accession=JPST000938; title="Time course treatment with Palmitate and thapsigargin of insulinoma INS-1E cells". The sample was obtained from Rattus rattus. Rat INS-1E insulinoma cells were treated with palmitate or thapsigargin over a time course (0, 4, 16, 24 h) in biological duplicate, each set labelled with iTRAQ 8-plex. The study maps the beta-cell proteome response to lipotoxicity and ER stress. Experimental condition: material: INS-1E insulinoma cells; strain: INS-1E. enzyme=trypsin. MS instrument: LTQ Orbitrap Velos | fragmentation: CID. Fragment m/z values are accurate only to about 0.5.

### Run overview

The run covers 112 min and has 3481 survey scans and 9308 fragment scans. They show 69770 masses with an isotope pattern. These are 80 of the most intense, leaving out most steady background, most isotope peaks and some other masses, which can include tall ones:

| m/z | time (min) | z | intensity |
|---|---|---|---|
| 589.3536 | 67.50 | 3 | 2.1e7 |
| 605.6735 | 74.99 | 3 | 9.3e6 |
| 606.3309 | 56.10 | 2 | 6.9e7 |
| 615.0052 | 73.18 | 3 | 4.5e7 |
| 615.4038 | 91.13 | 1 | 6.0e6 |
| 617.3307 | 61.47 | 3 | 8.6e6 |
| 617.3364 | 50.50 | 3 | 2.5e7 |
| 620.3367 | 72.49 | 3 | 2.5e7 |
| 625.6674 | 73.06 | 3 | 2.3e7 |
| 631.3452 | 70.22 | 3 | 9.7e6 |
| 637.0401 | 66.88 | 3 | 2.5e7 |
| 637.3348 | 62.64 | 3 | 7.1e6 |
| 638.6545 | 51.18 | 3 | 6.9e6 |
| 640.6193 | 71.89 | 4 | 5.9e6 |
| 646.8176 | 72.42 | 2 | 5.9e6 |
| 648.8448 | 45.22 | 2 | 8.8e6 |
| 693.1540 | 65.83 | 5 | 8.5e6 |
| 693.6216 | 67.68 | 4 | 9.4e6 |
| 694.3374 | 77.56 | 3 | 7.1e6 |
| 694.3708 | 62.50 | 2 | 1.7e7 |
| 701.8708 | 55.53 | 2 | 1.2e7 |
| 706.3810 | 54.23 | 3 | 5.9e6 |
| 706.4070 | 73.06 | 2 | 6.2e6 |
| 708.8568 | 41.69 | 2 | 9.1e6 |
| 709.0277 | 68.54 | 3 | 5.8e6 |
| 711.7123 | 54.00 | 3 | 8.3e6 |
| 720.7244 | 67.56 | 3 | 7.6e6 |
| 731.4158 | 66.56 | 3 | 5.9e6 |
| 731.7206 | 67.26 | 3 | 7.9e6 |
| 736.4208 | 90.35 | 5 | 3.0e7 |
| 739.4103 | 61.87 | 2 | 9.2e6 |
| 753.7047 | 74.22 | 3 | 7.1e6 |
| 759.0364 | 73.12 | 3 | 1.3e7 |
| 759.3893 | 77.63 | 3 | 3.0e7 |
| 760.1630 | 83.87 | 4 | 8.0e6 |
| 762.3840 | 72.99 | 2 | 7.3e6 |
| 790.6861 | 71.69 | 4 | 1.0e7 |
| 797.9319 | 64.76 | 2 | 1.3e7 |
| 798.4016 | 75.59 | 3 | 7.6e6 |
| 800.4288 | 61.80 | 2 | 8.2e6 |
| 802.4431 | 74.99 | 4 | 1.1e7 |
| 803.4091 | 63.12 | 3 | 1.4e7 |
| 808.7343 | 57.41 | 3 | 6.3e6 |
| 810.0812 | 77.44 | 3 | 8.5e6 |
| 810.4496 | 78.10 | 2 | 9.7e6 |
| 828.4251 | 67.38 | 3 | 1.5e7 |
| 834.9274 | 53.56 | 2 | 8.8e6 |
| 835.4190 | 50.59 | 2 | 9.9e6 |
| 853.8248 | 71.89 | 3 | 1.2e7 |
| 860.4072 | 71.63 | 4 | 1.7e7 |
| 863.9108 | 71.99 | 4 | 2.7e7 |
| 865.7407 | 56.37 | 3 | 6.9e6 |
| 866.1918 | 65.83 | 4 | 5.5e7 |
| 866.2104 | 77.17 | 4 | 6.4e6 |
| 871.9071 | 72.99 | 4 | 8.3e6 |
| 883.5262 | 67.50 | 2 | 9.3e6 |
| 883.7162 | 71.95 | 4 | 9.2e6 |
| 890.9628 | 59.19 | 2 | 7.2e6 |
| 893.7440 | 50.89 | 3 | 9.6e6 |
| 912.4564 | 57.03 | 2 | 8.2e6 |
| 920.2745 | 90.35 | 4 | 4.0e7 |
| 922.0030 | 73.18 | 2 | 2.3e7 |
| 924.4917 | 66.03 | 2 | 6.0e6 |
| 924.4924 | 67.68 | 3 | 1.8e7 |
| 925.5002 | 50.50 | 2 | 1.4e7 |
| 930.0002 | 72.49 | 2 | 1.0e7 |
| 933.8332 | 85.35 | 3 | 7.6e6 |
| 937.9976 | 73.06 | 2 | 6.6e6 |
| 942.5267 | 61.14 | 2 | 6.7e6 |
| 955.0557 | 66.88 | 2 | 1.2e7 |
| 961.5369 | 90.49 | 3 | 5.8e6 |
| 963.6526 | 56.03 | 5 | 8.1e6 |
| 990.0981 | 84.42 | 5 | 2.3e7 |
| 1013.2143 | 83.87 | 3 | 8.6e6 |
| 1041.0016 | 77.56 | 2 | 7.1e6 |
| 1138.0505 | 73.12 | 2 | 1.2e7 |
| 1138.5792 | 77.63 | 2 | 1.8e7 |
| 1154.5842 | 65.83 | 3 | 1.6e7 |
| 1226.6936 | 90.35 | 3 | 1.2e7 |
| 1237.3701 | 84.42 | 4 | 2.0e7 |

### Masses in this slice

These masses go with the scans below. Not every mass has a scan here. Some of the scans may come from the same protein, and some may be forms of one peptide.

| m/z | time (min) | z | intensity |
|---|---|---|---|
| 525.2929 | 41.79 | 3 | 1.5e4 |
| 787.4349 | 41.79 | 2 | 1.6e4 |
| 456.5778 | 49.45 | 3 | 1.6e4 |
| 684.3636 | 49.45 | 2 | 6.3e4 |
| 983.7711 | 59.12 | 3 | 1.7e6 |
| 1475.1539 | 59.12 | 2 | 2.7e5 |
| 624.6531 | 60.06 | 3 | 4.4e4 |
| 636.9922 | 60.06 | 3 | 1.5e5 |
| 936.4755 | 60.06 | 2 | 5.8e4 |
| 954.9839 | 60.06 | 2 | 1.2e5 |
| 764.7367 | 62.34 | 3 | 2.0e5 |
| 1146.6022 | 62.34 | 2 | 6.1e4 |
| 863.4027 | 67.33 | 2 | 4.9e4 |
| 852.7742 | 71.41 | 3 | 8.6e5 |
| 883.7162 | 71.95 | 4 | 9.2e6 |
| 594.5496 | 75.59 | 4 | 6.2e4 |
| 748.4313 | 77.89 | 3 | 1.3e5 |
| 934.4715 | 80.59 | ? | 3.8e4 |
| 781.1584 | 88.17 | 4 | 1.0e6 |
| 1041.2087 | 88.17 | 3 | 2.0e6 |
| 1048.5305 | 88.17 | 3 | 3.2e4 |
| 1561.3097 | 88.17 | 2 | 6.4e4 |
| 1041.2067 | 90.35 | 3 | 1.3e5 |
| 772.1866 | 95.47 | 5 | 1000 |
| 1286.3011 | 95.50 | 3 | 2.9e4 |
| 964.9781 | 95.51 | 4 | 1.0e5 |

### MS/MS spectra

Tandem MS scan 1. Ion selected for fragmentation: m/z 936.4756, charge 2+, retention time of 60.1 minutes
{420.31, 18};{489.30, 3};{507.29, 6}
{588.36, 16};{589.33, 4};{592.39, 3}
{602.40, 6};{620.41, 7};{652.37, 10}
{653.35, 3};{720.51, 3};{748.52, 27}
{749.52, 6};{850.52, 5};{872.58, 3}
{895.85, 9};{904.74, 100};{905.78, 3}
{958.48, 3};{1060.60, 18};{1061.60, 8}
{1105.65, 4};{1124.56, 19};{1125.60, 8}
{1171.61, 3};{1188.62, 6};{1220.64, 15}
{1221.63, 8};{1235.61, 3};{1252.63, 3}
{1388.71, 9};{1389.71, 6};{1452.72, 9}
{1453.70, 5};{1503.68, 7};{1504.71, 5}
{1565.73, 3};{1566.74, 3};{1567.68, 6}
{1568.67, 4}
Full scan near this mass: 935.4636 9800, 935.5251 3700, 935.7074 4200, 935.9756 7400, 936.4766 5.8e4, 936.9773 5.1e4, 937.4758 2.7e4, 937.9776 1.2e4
Call: [iTRAQ8plex]-DSIQPLFDTQM[Oxidation]TR
Chance of being right: 0.99
Protein: Cullin-9 (Cul9, A0A0G2K652, Rattus norvegicus)
Peaks accounted for:
420.31 b1
489.30 b2-H2O
507.29 b2
592.39 a3
602.40 b3-H2O
620.41 b3
652.37 y5
653.35 y5 iso1
720.51 a4
748.52 b4
749.52 b4 iso1
958.48 b6
1105.65 b7
1124.56 y9
1125.60 y9 iso1
1220.64 b8
1221.63 b8 iso1
1235.61 y10-NH3
1252.63 y10
1452.72 y12
1453.70 y12 iso1

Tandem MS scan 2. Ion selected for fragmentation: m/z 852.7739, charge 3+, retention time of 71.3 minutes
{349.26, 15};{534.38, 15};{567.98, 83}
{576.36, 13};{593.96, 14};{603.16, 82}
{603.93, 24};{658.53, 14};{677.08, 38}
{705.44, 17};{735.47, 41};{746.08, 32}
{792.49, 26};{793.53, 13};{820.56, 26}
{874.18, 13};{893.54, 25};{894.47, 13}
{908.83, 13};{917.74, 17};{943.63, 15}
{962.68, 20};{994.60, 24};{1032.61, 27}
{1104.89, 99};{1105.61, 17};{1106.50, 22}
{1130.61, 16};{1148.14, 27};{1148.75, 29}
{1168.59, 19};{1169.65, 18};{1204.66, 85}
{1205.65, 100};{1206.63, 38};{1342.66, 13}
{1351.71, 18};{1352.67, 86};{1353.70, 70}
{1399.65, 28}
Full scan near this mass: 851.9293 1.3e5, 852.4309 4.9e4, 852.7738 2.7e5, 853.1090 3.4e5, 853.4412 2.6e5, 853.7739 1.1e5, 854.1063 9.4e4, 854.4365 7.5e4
Call: [iTRAQ8plex]-ESDVLSQAAFPLTTSENISSR
Chance of being right: 0.90
Protein: Golgin B1 (Golgb1, G3V6A8, Rattus norvegicus)
Peaks accounted for:
349.26 y3
567.98 b8²⁺
576.36 y5
593.96 y11-H2O²⁺
603.16 y11²⁺
677.08 b10²⁺
705.44 y6
735.47 b4
792.49 y7
793.53 y7 iso1
820.56 a5
874.18 b14-H2O²⁺
893.54 y8
894.47 y8 iso1
917.74 b15-H2O²⁺
994.60 y9
1104.89 b18²⁺
1148.14 b19²⁺
1204.66 y11
1205.65 b9
1206.63 b9 iso1
1351.71 y12
1352.67 b10
1353.70 b10 iso1

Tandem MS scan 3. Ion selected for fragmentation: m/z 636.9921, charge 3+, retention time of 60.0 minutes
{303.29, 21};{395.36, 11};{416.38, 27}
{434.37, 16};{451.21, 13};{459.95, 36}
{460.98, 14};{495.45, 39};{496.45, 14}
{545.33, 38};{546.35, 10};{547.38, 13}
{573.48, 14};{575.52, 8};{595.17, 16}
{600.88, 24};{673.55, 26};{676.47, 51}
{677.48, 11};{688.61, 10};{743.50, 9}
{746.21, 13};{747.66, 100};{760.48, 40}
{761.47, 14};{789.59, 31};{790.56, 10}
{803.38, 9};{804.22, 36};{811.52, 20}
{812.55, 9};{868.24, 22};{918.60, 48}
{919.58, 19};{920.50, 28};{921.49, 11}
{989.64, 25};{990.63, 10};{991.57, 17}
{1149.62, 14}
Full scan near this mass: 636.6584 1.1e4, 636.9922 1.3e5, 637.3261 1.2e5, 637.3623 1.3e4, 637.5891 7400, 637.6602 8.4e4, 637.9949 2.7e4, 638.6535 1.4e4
Call: [iTRAQ8plex]-ELELEAC[Carbamidomethyl]SQELQR
Chance of being right: 0.99
Protein: Leucine zipper putative tumor suppressor 2 (Lzts2, Q3LUD4, Rattus norvegicus)
Peaks accounted for:
303.29 y2
395.36 b4²⁺
416.38 y3
434.37 b1
459.95 b5²⁺
495.45 b6²⁺
545.33 y4
546.35 y4 iso1
547.38 b2
575.52 b7²⁺
673.55 y5 or y11-NH3²⁺
676.47 b3
677.48 b3 iso1
743.50 y6-NH3
747.66 b10²⁺
760.48 y6
761.47 y6 iso1
789.59 b4
790.56 b4 iso1
804.22 b11²⁺
868.24 b12²⁺
918.60 b5
919.58 b5 iso1
920.50 y7
921.49 y7 iso1
989.64 b6
990.63 b6 iso1
991.57 y8
1149.62 b7

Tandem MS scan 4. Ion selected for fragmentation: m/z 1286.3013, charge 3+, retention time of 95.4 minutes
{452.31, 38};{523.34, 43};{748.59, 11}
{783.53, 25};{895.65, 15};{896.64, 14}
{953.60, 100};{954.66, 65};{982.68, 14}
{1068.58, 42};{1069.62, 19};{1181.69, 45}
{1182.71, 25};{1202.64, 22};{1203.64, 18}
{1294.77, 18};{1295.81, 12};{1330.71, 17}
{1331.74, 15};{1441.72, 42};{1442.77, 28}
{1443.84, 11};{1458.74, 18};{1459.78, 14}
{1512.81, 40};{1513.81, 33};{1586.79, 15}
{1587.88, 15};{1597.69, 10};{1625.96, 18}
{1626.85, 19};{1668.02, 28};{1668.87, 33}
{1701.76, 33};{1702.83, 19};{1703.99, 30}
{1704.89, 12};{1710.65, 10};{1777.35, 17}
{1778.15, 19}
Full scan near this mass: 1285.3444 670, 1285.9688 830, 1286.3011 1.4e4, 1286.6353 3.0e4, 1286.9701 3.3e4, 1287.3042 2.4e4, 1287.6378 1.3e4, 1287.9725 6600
Call: [iTRAQ8plex]-FAPQFSGYQQQDC[Carbamidomethyl]QELLAFLLDGLHEDLNR
Chance of being right: 0.99
Protein: Ubiquitin carboxyl-terminal hydrolase 15 (Usp15, Q9R085, Rattus norvegicus)
Peaks accounted for:
452.31 b1
523.34 b2
748.59 b4
783.53 y6
895.65 b5
953.60 y8
954.66 y8 iso1
982.68 b6
1068.58 y9
1069.62 y9 iso1
1181.69 y10
1182.71 y10 iso1
1202.64 b8
1203.64 b8 iso1
1294.77 y11
1295.81 y11 iso1
1330.71 b9
1331.74 b9 iso1
1441.72 y12
1442.77 y12 iso1
1458.74 b10
1459.78 b10 iso1
1512.81 y13
1513.81 y13 iso1
1586.79 b11
1587.88 b11 iso1
1597.69 b25-H2O²⁺ or b25-NH3²⁺
1625.96 y14
1626.85 y14 iso1
1668.02 y28²⁺
1701.76 b12
1702.83 b12 iso1

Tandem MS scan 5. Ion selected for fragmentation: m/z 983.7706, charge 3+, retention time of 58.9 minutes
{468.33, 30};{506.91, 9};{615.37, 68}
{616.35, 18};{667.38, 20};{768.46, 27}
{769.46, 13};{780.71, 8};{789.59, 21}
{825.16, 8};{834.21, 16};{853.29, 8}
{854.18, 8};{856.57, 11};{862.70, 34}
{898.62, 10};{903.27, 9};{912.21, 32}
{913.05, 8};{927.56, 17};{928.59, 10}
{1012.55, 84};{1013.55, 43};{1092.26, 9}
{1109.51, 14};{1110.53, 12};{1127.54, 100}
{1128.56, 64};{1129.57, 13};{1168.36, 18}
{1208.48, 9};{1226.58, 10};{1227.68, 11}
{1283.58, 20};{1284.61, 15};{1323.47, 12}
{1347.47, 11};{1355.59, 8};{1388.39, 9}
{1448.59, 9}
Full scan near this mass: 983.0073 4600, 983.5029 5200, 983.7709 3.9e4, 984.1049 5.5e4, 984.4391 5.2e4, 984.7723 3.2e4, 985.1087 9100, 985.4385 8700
Call: [iTRAQ8plex]-YM[Oxidation]PGSAGM[Dioxidation]DTTMAGVDPFTGNSAYR
Chance of being right: 0.25
Close rivals: [iTRAQ8plex]-YMP[Oxidation]GSAGM[Dioxidation]DTTMAGVDPFTGNSAYR (0.15)
Too few site-determining ions to place the modification firmly.
Protein: Phospholipase A-2-activating protein (Plaa, P54319, Rattus norvegicus), if the peptide is right
Fragments explained for the leading candidate:
468.33 b1
506.91 y9²⁺
615.37 b2
616.35 b2 iso1
667.38 y6
768.46 y7
789.59 b12-H2O²⁺
825.16 b13-H2O²⁺
834.21 b13²⁺
853.29 b14-H2O²⁺
856.57 b5
862.70 b14²⁺
912.21 b15²⁺
927.56 b6
928.59 b6 iso1
1012.55 y9
1013.55 y9 iso1
1109.51 y10-H2O
1127.54 y10
1128.56 y10 iso1
1168.36 y23²⁺
1226.58 y11
1227.68 b21²⁺
1283.58 y12
1284.61 y12 iso1
1388.39 b24²⁺

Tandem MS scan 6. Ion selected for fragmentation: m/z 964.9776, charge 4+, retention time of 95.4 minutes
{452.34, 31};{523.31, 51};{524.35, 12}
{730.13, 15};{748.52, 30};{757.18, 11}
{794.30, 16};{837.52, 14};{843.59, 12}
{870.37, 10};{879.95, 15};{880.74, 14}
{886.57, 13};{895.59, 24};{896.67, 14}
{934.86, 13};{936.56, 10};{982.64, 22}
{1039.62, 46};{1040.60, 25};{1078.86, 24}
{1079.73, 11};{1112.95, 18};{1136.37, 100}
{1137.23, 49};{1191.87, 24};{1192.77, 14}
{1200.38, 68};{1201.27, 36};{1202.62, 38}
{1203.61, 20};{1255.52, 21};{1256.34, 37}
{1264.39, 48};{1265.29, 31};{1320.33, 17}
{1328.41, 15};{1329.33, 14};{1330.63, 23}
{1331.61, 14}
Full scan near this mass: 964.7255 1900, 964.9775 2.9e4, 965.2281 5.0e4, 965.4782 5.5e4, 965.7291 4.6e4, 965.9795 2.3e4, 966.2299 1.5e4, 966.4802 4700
Same neutral mass as scan 4, at another charge and at about the same time. The peaks in common include that scan's b1, b2, b4, b5, b6, b8 and b9.
Call: [iTRAQ8plex]-FAPQFSGYQQQDC[Carbamidomethyl]QELLAFLLDGLHEDLNR
Chance of being right: 0.99
Protein: Ubiquitin carboxyl-terminal hydrolase 15 (Usp15, Q9R085, Rattus norvegicus)
Peaks accounted for:
452.34 b1
523.31 b2
524.35 b2 iso1
730.13 b10²⁺
748.52 b4
757.18 y13²⁺
870.37 y15²⁺
895.59 b5
896.67 b5 iso1
936.56 y8-NH3
982.64 b6
1039.62 b7
1040.60 b7 iso1
1078.86 y18²⁺
1136.37 y19²⁺
1200.38 y20²⁺
1202.62 b8
1203.61 b8 iso1
1264.39 y21²⁺
1328.41 y22²⁺
1330.63 b9
1331.61 b9 iso1

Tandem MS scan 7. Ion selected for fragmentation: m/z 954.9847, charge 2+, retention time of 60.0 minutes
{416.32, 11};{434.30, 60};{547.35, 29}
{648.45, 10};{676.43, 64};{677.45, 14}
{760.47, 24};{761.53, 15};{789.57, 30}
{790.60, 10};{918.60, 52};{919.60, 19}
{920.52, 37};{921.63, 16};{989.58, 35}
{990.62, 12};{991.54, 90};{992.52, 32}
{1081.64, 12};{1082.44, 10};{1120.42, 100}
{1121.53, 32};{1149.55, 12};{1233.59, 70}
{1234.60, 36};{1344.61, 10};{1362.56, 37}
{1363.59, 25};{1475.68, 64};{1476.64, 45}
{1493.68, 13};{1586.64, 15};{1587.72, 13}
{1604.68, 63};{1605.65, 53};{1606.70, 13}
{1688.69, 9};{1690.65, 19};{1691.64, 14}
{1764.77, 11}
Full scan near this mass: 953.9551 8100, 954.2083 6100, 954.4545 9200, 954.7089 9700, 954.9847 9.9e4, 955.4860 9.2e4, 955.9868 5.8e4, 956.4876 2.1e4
The same neutral mass as scan 3, at another charge and at about the same time. The peaks in common include scan 3's b4, b5, b6, b7, y3, y6, y7 and y8.
Call: [iTRAQ8plex]-ELELEAC[Carbamidomethyl]SQELQR
Chance of being right: 0.99
Protein: Leucine zipper putative tumor suppressor 2 (Lzts2, Q3LUD4, Rattus norvegicus)
Peaks accounted for:
416.32 y3
434.30 b1
547.35 b2
648.45 a3
676.43 b3
677.45 b3 iso1
760.47 y6
789.57 b4
790.60 b4 iso1
918.60 b5
919.60 b5 iso1
920.52 y7
921.63 y7 iso1
989.58 b6
990.62 b6 iso1
991.54 y8
992.52 y8 iso1
1120.42 y9
1121.53 y9 iso1
1149.55 b7
1233.59 y10
1234.60 y10 iso1
1344.61 y11-H2O
1362.56 y11
1363.59 y11 iso1
1475.68 y12
1476.64 y12 iso1
1493.68 b10

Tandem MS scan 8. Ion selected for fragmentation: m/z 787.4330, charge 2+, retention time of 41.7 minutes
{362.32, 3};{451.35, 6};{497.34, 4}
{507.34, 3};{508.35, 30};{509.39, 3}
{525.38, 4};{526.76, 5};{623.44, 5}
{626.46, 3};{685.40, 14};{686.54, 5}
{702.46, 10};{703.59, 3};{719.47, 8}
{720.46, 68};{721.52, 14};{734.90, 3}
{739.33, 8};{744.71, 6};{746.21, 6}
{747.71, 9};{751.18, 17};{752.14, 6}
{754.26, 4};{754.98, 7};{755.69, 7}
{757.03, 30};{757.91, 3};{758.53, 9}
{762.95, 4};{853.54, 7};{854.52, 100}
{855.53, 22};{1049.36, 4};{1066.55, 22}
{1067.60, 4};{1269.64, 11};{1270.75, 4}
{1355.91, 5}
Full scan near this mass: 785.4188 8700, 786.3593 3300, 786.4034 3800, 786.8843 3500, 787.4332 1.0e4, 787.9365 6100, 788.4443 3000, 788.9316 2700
Call: [iTRAQ8plex]-GYTLDPN[Deamidated]GK[iTRAQ8plex]
Chance of being right: 0.99
Protein: Matrilin 2 (Matn2, F1LXS3, Rattus norvegicus)
Peaks accounted for:
362.32 b1
451.35 y1
497.34 a2
507.34 b2-H2O
508.35 y2
509.39 y2 iso1
623.44 y3
626.46 b3
702.46 y4-H2O
703.59 y4-H2O iso1
720.46 y4
721.52 y4 iso1
739.33 b4
854.52 b5
855.53 b5 iso1
1066.55 b7
1067.60 b7 iso1

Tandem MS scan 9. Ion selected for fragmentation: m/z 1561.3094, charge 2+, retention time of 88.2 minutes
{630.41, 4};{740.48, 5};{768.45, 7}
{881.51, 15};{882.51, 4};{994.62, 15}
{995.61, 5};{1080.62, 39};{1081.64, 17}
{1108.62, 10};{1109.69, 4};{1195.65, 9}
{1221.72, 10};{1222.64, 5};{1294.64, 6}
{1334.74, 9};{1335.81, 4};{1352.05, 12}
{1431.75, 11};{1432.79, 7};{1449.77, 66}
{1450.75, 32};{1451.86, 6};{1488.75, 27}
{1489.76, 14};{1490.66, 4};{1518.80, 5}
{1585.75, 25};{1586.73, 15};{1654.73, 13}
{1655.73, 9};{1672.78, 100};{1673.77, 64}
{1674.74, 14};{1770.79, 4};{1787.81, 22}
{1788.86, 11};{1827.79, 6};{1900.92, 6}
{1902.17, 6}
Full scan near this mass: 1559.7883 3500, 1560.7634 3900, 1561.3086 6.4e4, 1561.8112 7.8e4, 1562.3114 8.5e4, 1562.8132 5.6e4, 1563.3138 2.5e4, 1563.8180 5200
Call: [iTRAQ8plex]-DGSGFLINLIDSPGHVDFSSEVTAALR
Chance of being right: 0.99
Protein: Elongation factor 2 (Eef2, P05197, Rattus norvegicus)
Peaks accounted for:
630.41 y6
740.48 a5
768.45 b5
881.51 b6
882.51 b6 iso1
994.62 b7
995.61 b7 iso1
1080.62 y10
1081.64 y10 iso1
1108.62 b8
1109.69 b8 iso1
1195.65 y11
1221.72 b9
1222.64 b9 iso1
1294.64 y12
1334.74 b10
1335.81 b10 iso1
1352.05 y26²⁺
1431.75 y13
1449.77 b11
1450.75 b11 iso1
1488.75 y14
1489.76 y14 iso1
1518.80 b12-H2O
1585.75 y15
1586.73 y15 iso1
1672.78 y16
1673.77 y16 iso1
1770.79 y17-NH3
1787.81 y17
1788.86 y17 iso1
1900.92 y18

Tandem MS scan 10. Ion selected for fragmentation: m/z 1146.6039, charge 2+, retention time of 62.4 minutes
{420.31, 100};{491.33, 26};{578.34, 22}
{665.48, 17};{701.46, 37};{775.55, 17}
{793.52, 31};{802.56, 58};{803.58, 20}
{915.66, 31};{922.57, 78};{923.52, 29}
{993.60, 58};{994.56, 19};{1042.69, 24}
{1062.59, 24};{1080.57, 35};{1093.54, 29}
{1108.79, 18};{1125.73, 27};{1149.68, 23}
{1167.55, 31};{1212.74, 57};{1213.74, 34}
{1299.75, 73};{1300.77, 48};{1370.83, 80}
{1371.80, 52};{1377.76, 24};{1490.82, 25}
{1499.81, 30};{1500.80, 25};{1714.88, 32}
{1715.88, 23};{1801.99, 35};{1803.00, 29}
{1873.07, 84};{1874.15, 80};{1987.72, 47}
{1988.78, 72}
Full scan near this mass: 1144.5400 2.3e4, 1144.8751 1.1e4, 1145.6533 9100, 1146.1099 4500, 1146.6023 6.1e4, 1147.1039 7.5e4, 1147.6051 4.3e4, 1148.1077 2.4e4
Call: [iTRAQ8plex]-DASSQEASSPLLTGQVLER
Chance of being right: 0.99
Protein: Conserved oligomeric Golgi complex subunit 2 (Cog2, A6KJ08, Rattus norvegicus)
Peaks accounted for:
420.31 b1
491.33 b2
578.34 b3
665.48 b4
701.46 y6
775.55 b5-H2O
793.52 b5
802.56 y7
803.58 y7 iso1
915.66 y8
922.57 b6
923.52 b6 iso1
993.60 b7
994.56 b7 iso1
1062.59 b8-H2O
1080.57 b8
1108.79 y10-NH3
1125.73 y10
1149.68 b9-H2O
1167.55 b9
1212.74 y11
1213.74 y11 iso1
1299.75 y12
1300.77 y12 iso1
1370.83 y13
1371.80 y13 iso1
1377.76 b11
1490.82 b12
1499.81 y14
1500.80 y14 iso1
1714.88 y16
1715.88 y16 iso1
1801.99 y17
1803.00 y17 iso1
1873.07 y18
1874.15 y18 iso1

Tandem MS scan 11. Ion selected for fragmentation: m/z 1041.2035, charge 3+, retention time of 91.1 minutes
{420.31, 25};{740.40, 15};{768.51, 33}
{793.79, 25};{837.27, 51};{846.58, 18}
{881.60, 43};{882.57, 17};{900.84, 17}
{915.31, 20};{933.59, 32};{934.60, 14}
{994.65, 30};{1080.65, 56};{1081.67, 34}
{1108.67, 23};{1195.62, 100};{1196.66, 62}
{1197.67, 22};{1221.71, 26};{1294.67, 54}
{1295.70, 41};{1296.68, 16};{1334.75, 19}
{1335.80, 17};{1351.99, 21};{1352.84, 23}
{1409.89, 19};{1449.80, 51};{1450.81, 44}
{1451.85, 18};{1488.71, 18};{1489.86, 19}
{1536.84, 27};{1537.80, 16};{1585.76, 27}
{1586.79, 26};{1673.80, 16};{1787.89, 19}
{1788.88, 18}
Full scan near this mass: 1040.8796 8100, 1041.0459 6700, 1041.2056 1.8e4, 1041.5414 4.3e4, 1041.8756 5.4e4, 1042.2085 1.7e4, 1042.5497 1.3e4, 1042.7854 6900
The same neutral mass as scan 9, in a different charge state, but 3 min later. Recurring here: scan 9's b11, y10, y11, y12, y14, y15, y17 and y26²⁺.
Call: [iTRAQ8plex]-DGSGFLINLIDSPGHVDFSSEVTAALR
Chance of being right: 0.99
Protein: Elongation factor 2 (Eef2, P05197, Rattus norvegicus)
Peaks accounted for:
420.31 b1
740.40 a5
768.51 b5
793.79 y15²⁺
837.27 y16²⁺
846.58 y8
881.60 b6
882.57 b6 iso1
933.59 y9
934.60 y9 iso1
994.65 b7
1080.65 y10
1081.67 y10 iso1
1108.67 b8
1195.62 y11
1196.66 y11 iso1
1221.71 b9
1294.67 y12
1295.70 y12 iso1
1334.75 b10
1335.80 b10 iso1
1351.99 y26²⁺
1449.80 b11
1450.81 b11 iso1
1488.71 y14
1489.86 y14 iso1
1536.84 b12
1537.80 b12 iso1
1585.76 y15
1586.79 y15 iso1
1787.89 y17
1788.88 y17 iso1

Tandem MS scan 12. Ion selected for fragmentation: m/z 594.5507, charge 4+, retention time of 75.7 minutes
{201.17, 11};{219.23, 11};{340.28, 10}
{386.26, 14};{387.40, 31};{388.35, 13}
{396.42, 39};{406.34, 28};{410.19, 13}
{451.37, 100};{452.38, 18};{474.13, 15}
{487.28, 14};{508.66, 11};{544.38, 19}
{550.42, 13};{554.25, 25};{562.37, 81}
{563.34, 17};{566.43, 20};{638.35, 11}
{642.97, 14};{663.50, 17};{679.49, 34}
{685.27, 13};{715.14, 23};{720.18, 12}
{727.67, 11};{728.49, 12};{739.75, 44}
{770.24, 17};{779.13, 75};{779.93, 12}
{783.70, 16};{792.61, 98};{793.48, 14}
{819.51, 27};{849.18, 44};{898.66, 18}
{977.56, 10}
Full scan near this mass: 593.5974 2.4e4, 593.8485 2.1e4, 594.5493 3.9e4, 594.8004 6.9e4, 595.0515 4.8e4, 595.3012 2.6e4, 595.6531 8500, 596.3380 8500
Call: [iTRAQ8plex]-TC[Carbamidomethyl]D[Dehydrated]GVQC[Carbamidomethyl]AFEELVEK[iTRAQ8plex]
Chance of being right: 0.50
Close rivals: [iTRAQ8plex]-T[Dehydrated]C[Carbamidomethyl]DGVQC[Carbamidomethyl]AFEELVEK[iTRAQ8plex] (0.35)
Too few site-determining ions to place the modification firmly.
Protein: Ras-related protein Rab-18 (Rab18, Q5EB77, Rattus norvegicus)
Fragments explained for the leading candidate:
340.28 y3²⁺
406.34 b1
451.37 y1
452.38 y1 iso1
554.25 b7²⁺
566.43 b2
663.50 b9²⁺ or b3
679.49 y3
715.14 y9²⁺
779.13 y10²⁺
792.61 y4
793.48 y4 iso1
819.51 b5
849.18 b12²⁺
898.66 b13²⁺

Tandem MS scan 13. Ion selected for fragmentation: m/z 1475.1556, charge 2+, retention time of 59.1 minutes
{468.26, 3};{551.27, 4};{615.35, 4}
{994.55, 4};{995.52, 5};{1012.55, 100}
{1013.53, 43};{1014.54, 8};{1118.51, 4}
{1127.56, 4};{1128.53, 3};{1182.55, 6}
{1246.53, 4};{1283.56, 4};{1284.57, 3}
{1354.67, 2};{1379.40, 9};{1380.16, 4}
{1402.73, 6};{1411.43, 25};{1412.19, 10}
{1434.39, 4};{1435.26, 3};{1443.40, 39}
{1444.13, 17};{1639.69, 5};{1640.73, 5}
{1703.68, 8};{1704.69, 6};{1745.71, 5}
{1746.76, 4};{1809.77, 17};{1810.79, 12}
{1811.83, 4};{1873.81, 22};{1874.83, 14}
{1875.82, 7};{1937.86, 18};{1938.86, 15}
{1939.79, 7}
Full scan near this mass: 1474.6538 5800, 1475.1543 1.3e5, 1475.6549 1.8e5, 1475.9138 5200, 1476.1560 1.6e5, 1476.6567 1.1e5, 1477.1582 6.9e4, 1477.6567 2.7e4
Call: [iTRAQ8plex]-YMPGSAGM[Dioxidation]DTTM[Oxidation]AGVDPFTGNSAYR
Chance of being right: 0.35
Protein: Phospholipase A-2-activating protein (Plaa, P54319, Rattus norvegicus), if the peptide is right
Peaks accounted for:
468.26 b1
994.55 y9-H2O
995.52 y9-NH3
1012.55 y9
1013.53 y9 iso1
1118.51 y22-H2O²⁺
1127.56 y10
1128.53 y10 iso1
1246.53 b9
1283.56 y12
1284.57 y12 iso1
1354.67 y13
1703.68 y16
1704.69 y16 iso1
1937.86 b16
1938.86 b16 iso1

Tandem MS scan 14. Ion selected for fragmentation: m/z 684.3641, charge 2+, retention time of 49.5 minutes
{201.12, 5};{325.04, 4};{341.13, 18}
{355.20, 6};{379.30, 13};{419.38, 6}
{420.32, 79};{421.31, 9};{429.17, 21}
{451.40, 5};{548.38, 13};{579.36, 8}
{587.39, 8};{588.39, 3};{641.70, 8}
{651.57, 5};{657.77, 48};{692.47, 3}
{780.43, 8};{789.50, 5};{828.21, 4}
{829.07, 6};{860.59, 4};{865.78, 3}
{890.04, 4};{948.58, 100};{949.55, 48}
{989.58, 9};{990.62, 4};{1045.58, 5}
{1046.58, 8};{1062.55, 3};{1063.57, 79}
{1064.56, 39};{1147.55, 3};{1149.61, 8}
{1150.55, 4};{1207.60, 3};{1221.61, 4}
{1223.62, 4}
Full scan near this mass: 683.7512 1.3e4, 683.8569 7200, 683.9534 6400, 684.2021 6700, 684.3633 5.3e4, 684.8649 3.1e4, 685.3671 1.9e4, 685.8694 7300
Call: [iTRAQ8plex]-N[Deamidated]GAQIAEGFR
Chance of being right: 0.95
Protein: RNA-binding protein 34 (Rbm34, Q5M9F1, Rattus norvegicus)
Peaks accounted for:
379.30 y3
420.32 b1
421.31 b1 iso1
548.38 b3
579.36 y5
692.47 y6
789.50 b5
860.59 b6
948.58 y9
949.55 y9 iso1
989.58 b7
990.62 b7 iso1
1046.58 b8

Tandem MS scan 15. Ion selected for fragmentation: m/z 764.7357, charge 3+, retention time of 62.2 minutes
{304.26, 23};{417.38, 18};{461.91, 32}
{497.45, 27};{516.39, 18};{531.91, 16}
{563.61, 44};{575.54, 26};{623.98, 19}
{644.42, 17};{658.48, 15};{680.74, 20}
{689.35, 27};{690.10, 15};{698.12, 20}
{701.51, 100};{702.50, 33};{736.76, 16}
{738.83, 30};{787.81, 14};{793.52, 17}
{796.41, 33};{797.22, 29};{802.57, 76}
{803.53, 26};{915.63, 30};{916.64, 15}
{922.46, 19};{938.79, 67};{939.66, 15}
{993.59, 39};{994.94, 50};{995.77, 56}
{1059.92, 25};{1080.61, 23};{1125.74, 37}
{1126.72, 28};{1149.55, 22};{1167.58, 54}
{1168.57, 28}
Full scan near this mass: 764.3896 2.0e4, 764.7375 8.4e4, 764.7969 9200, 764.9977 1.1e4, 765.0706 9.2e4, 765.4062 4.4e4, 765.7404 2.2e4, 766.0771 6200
Same neutral mass as scan 10, at another charge and at about the same time. Recurring here: that scan's b6, b7, b8, b9, y6, y7, y8 and y10.
Call: [iTRAQ8plex]-DASSQEASSPLLTGQVLER
Chance of being right: 0.99
Protein: Conserved oligomeric Golgi complex subunit 2 (Cog2, A6KJ08, Rattus norvegicus)
Peaks accounted for:
304.26 y2
417.38 y3
461.91 b6²⁺
497.45 b7²⁺
516.39 y4
563.61 y10²⁺
575.54 b9-H2O²⁺
623.98 b10-H2O²⁺
644.42 y5
689.35 b11²⁺
701.51 y6
702.50 y6 iso1
793.52 b5
796.41 b13²⁺
802.57 y7
803.53 y7 iso1
915.63 y8
916.64 y8 iso1
922.46 b6
938.79 b16²⁺
993.59 b7
994.94 b17²⁺
1059.92 b18²⁺
1080.61 b8
1125.74 y10
1126.72 y10 iso1
1167.58 b9
1168.57 b9 iso1

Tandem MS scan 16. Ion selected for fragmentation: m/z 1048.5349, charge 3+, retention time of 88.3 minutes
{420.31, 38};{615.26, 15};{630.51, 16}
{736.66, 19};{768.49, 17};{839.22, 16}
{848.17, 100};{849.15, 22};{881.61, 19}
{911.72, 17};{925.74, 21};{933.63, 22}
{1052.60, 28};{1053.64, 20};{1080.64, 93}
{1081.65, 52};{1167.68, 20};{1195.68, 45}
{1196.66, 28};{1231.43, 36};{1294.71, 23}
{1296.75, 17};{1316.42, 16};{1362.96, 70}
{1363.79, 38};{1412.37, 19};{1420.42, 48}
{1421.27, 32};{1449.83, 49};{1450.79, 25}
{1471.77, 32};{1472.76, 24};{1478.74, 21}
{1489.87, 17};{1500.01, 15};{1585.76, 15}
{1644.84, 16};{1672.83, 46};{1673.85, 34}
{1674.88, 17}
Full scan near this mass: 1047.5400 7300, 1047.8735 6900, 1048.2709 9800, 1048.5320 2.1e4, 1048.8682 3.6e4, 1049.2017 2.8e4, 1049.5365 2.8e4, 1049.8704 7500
Call: [iTRAQ8plex]-DGSGFLINLIDSPGHVDFSSEVTAALR with a sodium ion in place of a proton (+21.982 Da) (unlocalised)
Chance of being right: 0.40
Protein: Elongation factor 2 (Eef2, P05197, Rattus norvegicus), if the peptide is right
Peaks accounted for:
420.31 b1
630.51 y6
736.66 b11²⁺ or y14-NH3²⁺
768.49 b5
848.17 b14-H2O²⁺
881.61 b6
925.74 b15²⁺
933.63 y9
1080.64 y10
1081.65 y10 iso1
1195.68 y11
1196.66 y11 iso1
1294.71 y12
1362.96 y26²⁺
1471.77 b11
1472.76 b11 iso1
1585.76 y15
1672.83 y16
1673.85 y16 iso1

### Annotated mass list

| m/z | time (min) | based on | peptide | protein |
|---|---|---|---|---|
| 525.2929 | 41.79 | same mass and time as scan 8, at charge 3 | [iTRAQ8plex]-GYTLDPN[Deamidated]GK[iTRAQ8plex] | Matn2 |
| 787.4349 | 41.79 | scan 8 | [iTRAQ8plex]-GYTLDPN[Deamidated]GK[iTRAQ8plex] | Matn2 |
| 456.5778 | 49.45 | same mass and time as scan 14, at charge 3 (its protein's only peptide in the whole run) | [iTRAQ8plex]-N[Deamidated]GAQIAEGFR | Rbm34 (rests on one peptide) |
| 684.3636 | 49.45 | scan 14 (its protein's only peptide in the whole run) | [iTRAQ8plex]-N[Deamidated]GAQIAEGFR | Rbm34 (rests on one peptide) |
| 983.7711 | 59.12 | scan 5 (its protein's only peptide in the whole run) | [iTRAQ8plex]-YM[Oxidation]PGSAGM[Dioxidation]DTTMAGVDPFTGNSAYR (only a guess) | Plaa, if the peptide is right (rests on one peptide) |
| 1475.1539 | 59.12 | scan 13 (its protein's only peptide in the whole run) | [iTRAQ8plex]-YMPGSAGM[Dioxidation]DTTM[Oxidation]AGVDPFTGNSAYR (only a guess) | Plaa, if the peptide is right (rests on one peptide) |
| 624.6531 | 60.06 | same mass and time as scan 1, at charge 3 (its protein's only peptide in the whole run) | [iTRAQ8plex]-DSIQPLFDTQM[Oxidation]TR | Cul9 (rests on one peptide) |
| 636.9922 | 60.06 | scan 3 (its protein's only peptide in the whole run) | [iTRAQ8plex]-ELELEAC[Carbamidomethyl]SQELQR | Lzts2 (rests on one peptide) |
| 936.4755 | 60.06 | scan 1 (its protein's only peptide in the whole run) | [iTRAQ8plex]-DSIQPLFDTQM[Oxidation]TR | Cul9 (rests on one peptide) |
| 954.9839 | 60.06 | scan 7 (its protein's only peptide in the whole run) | [iTRAQ8plex]-ELELEAC[Carbamidomethyl]SQELQR | Lzts2 (rests on one peptide) |
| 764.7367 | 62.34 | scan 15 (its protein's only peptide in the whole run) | [iTRAQ8plex]-DASSQEASSPLLTGQVLER | Cog2 (rests on one peptide) |
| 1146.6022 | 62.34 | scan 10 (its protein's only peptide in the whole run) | [iTRAQ8plex]-DASSQEASSPLLTGQVLER | Cog2 (rests on one peptide) |
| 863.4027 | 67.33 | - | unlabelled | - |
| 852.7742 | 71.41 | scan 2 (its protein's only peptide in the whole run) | [iTRAQ8plex]-ESDVLSQAAFPLTTSENISSR | Golgb1 (rests on one peptide) |
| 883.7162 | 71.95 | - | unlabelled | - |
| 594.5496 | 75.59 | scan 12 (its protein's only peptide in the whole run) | [iTRAQ8plex]-TC[Carbamidomethyl]D[Dehydrated]GVQC[Carbamidomethyl]AFEELVEK[iTRAQ8plex] (site uncertain) | Rab18 (rests on one peptide) |
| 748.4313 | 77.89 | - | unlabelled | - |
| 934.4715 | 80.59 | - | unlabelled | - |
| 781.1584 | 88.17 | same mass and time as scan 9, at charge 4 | [iTRAQ8plex]-DGSGFLINLIDSPGHVDFSSEVTAALR | Eef2 |
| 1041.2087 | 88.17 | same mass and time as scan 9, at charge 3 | [iTRAQ8plex]-DGSGFLINLIDSPGHVDFSSEVTAALR | Eef2 |
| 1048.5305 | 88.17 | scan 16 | [iTRAQ8plex]-DGSGFLINLIDSPGHVDFSSEVTAALR with a sodium ion in place of a proton (+21.982 Da); the site is not settled (only a guess) | Eef2, if the peptide is right |
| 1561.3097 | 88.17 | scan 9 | [iTRAQ8plex]-DGSGFLINLIDSPGHVDFSSEVTAALR | Eef2 |
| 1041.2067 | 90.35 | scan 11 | [iTRAQ8plex]-DGSGFLINLIDSPGHVDFSSEVTAALR | Eef2 |
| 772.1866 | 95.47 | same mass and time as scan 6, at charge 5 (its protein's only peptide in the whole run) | [iTRAQ8plex]-FAPQFSGYQQQDC[Carbamidomethyl]QELLAFLLDGLHEDLNR | Usp15 (rests on one peptide) |
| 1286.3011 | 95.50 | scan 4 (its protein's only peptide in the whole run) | [iTRAQ8plex]-FAPQFSGYQQQDC[Carbamidomethyl]QELLAFLLDGLHEDLNR | Usp15 (rests on one peptide) |
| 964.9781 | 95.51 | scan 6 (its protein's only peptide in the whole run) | [iTRAQ8plex]-FAPQFSGYQQQDC[Carbamidomethyl]QELLAFLLDGLHEDLNR | Usp15 (rests on one peptide) |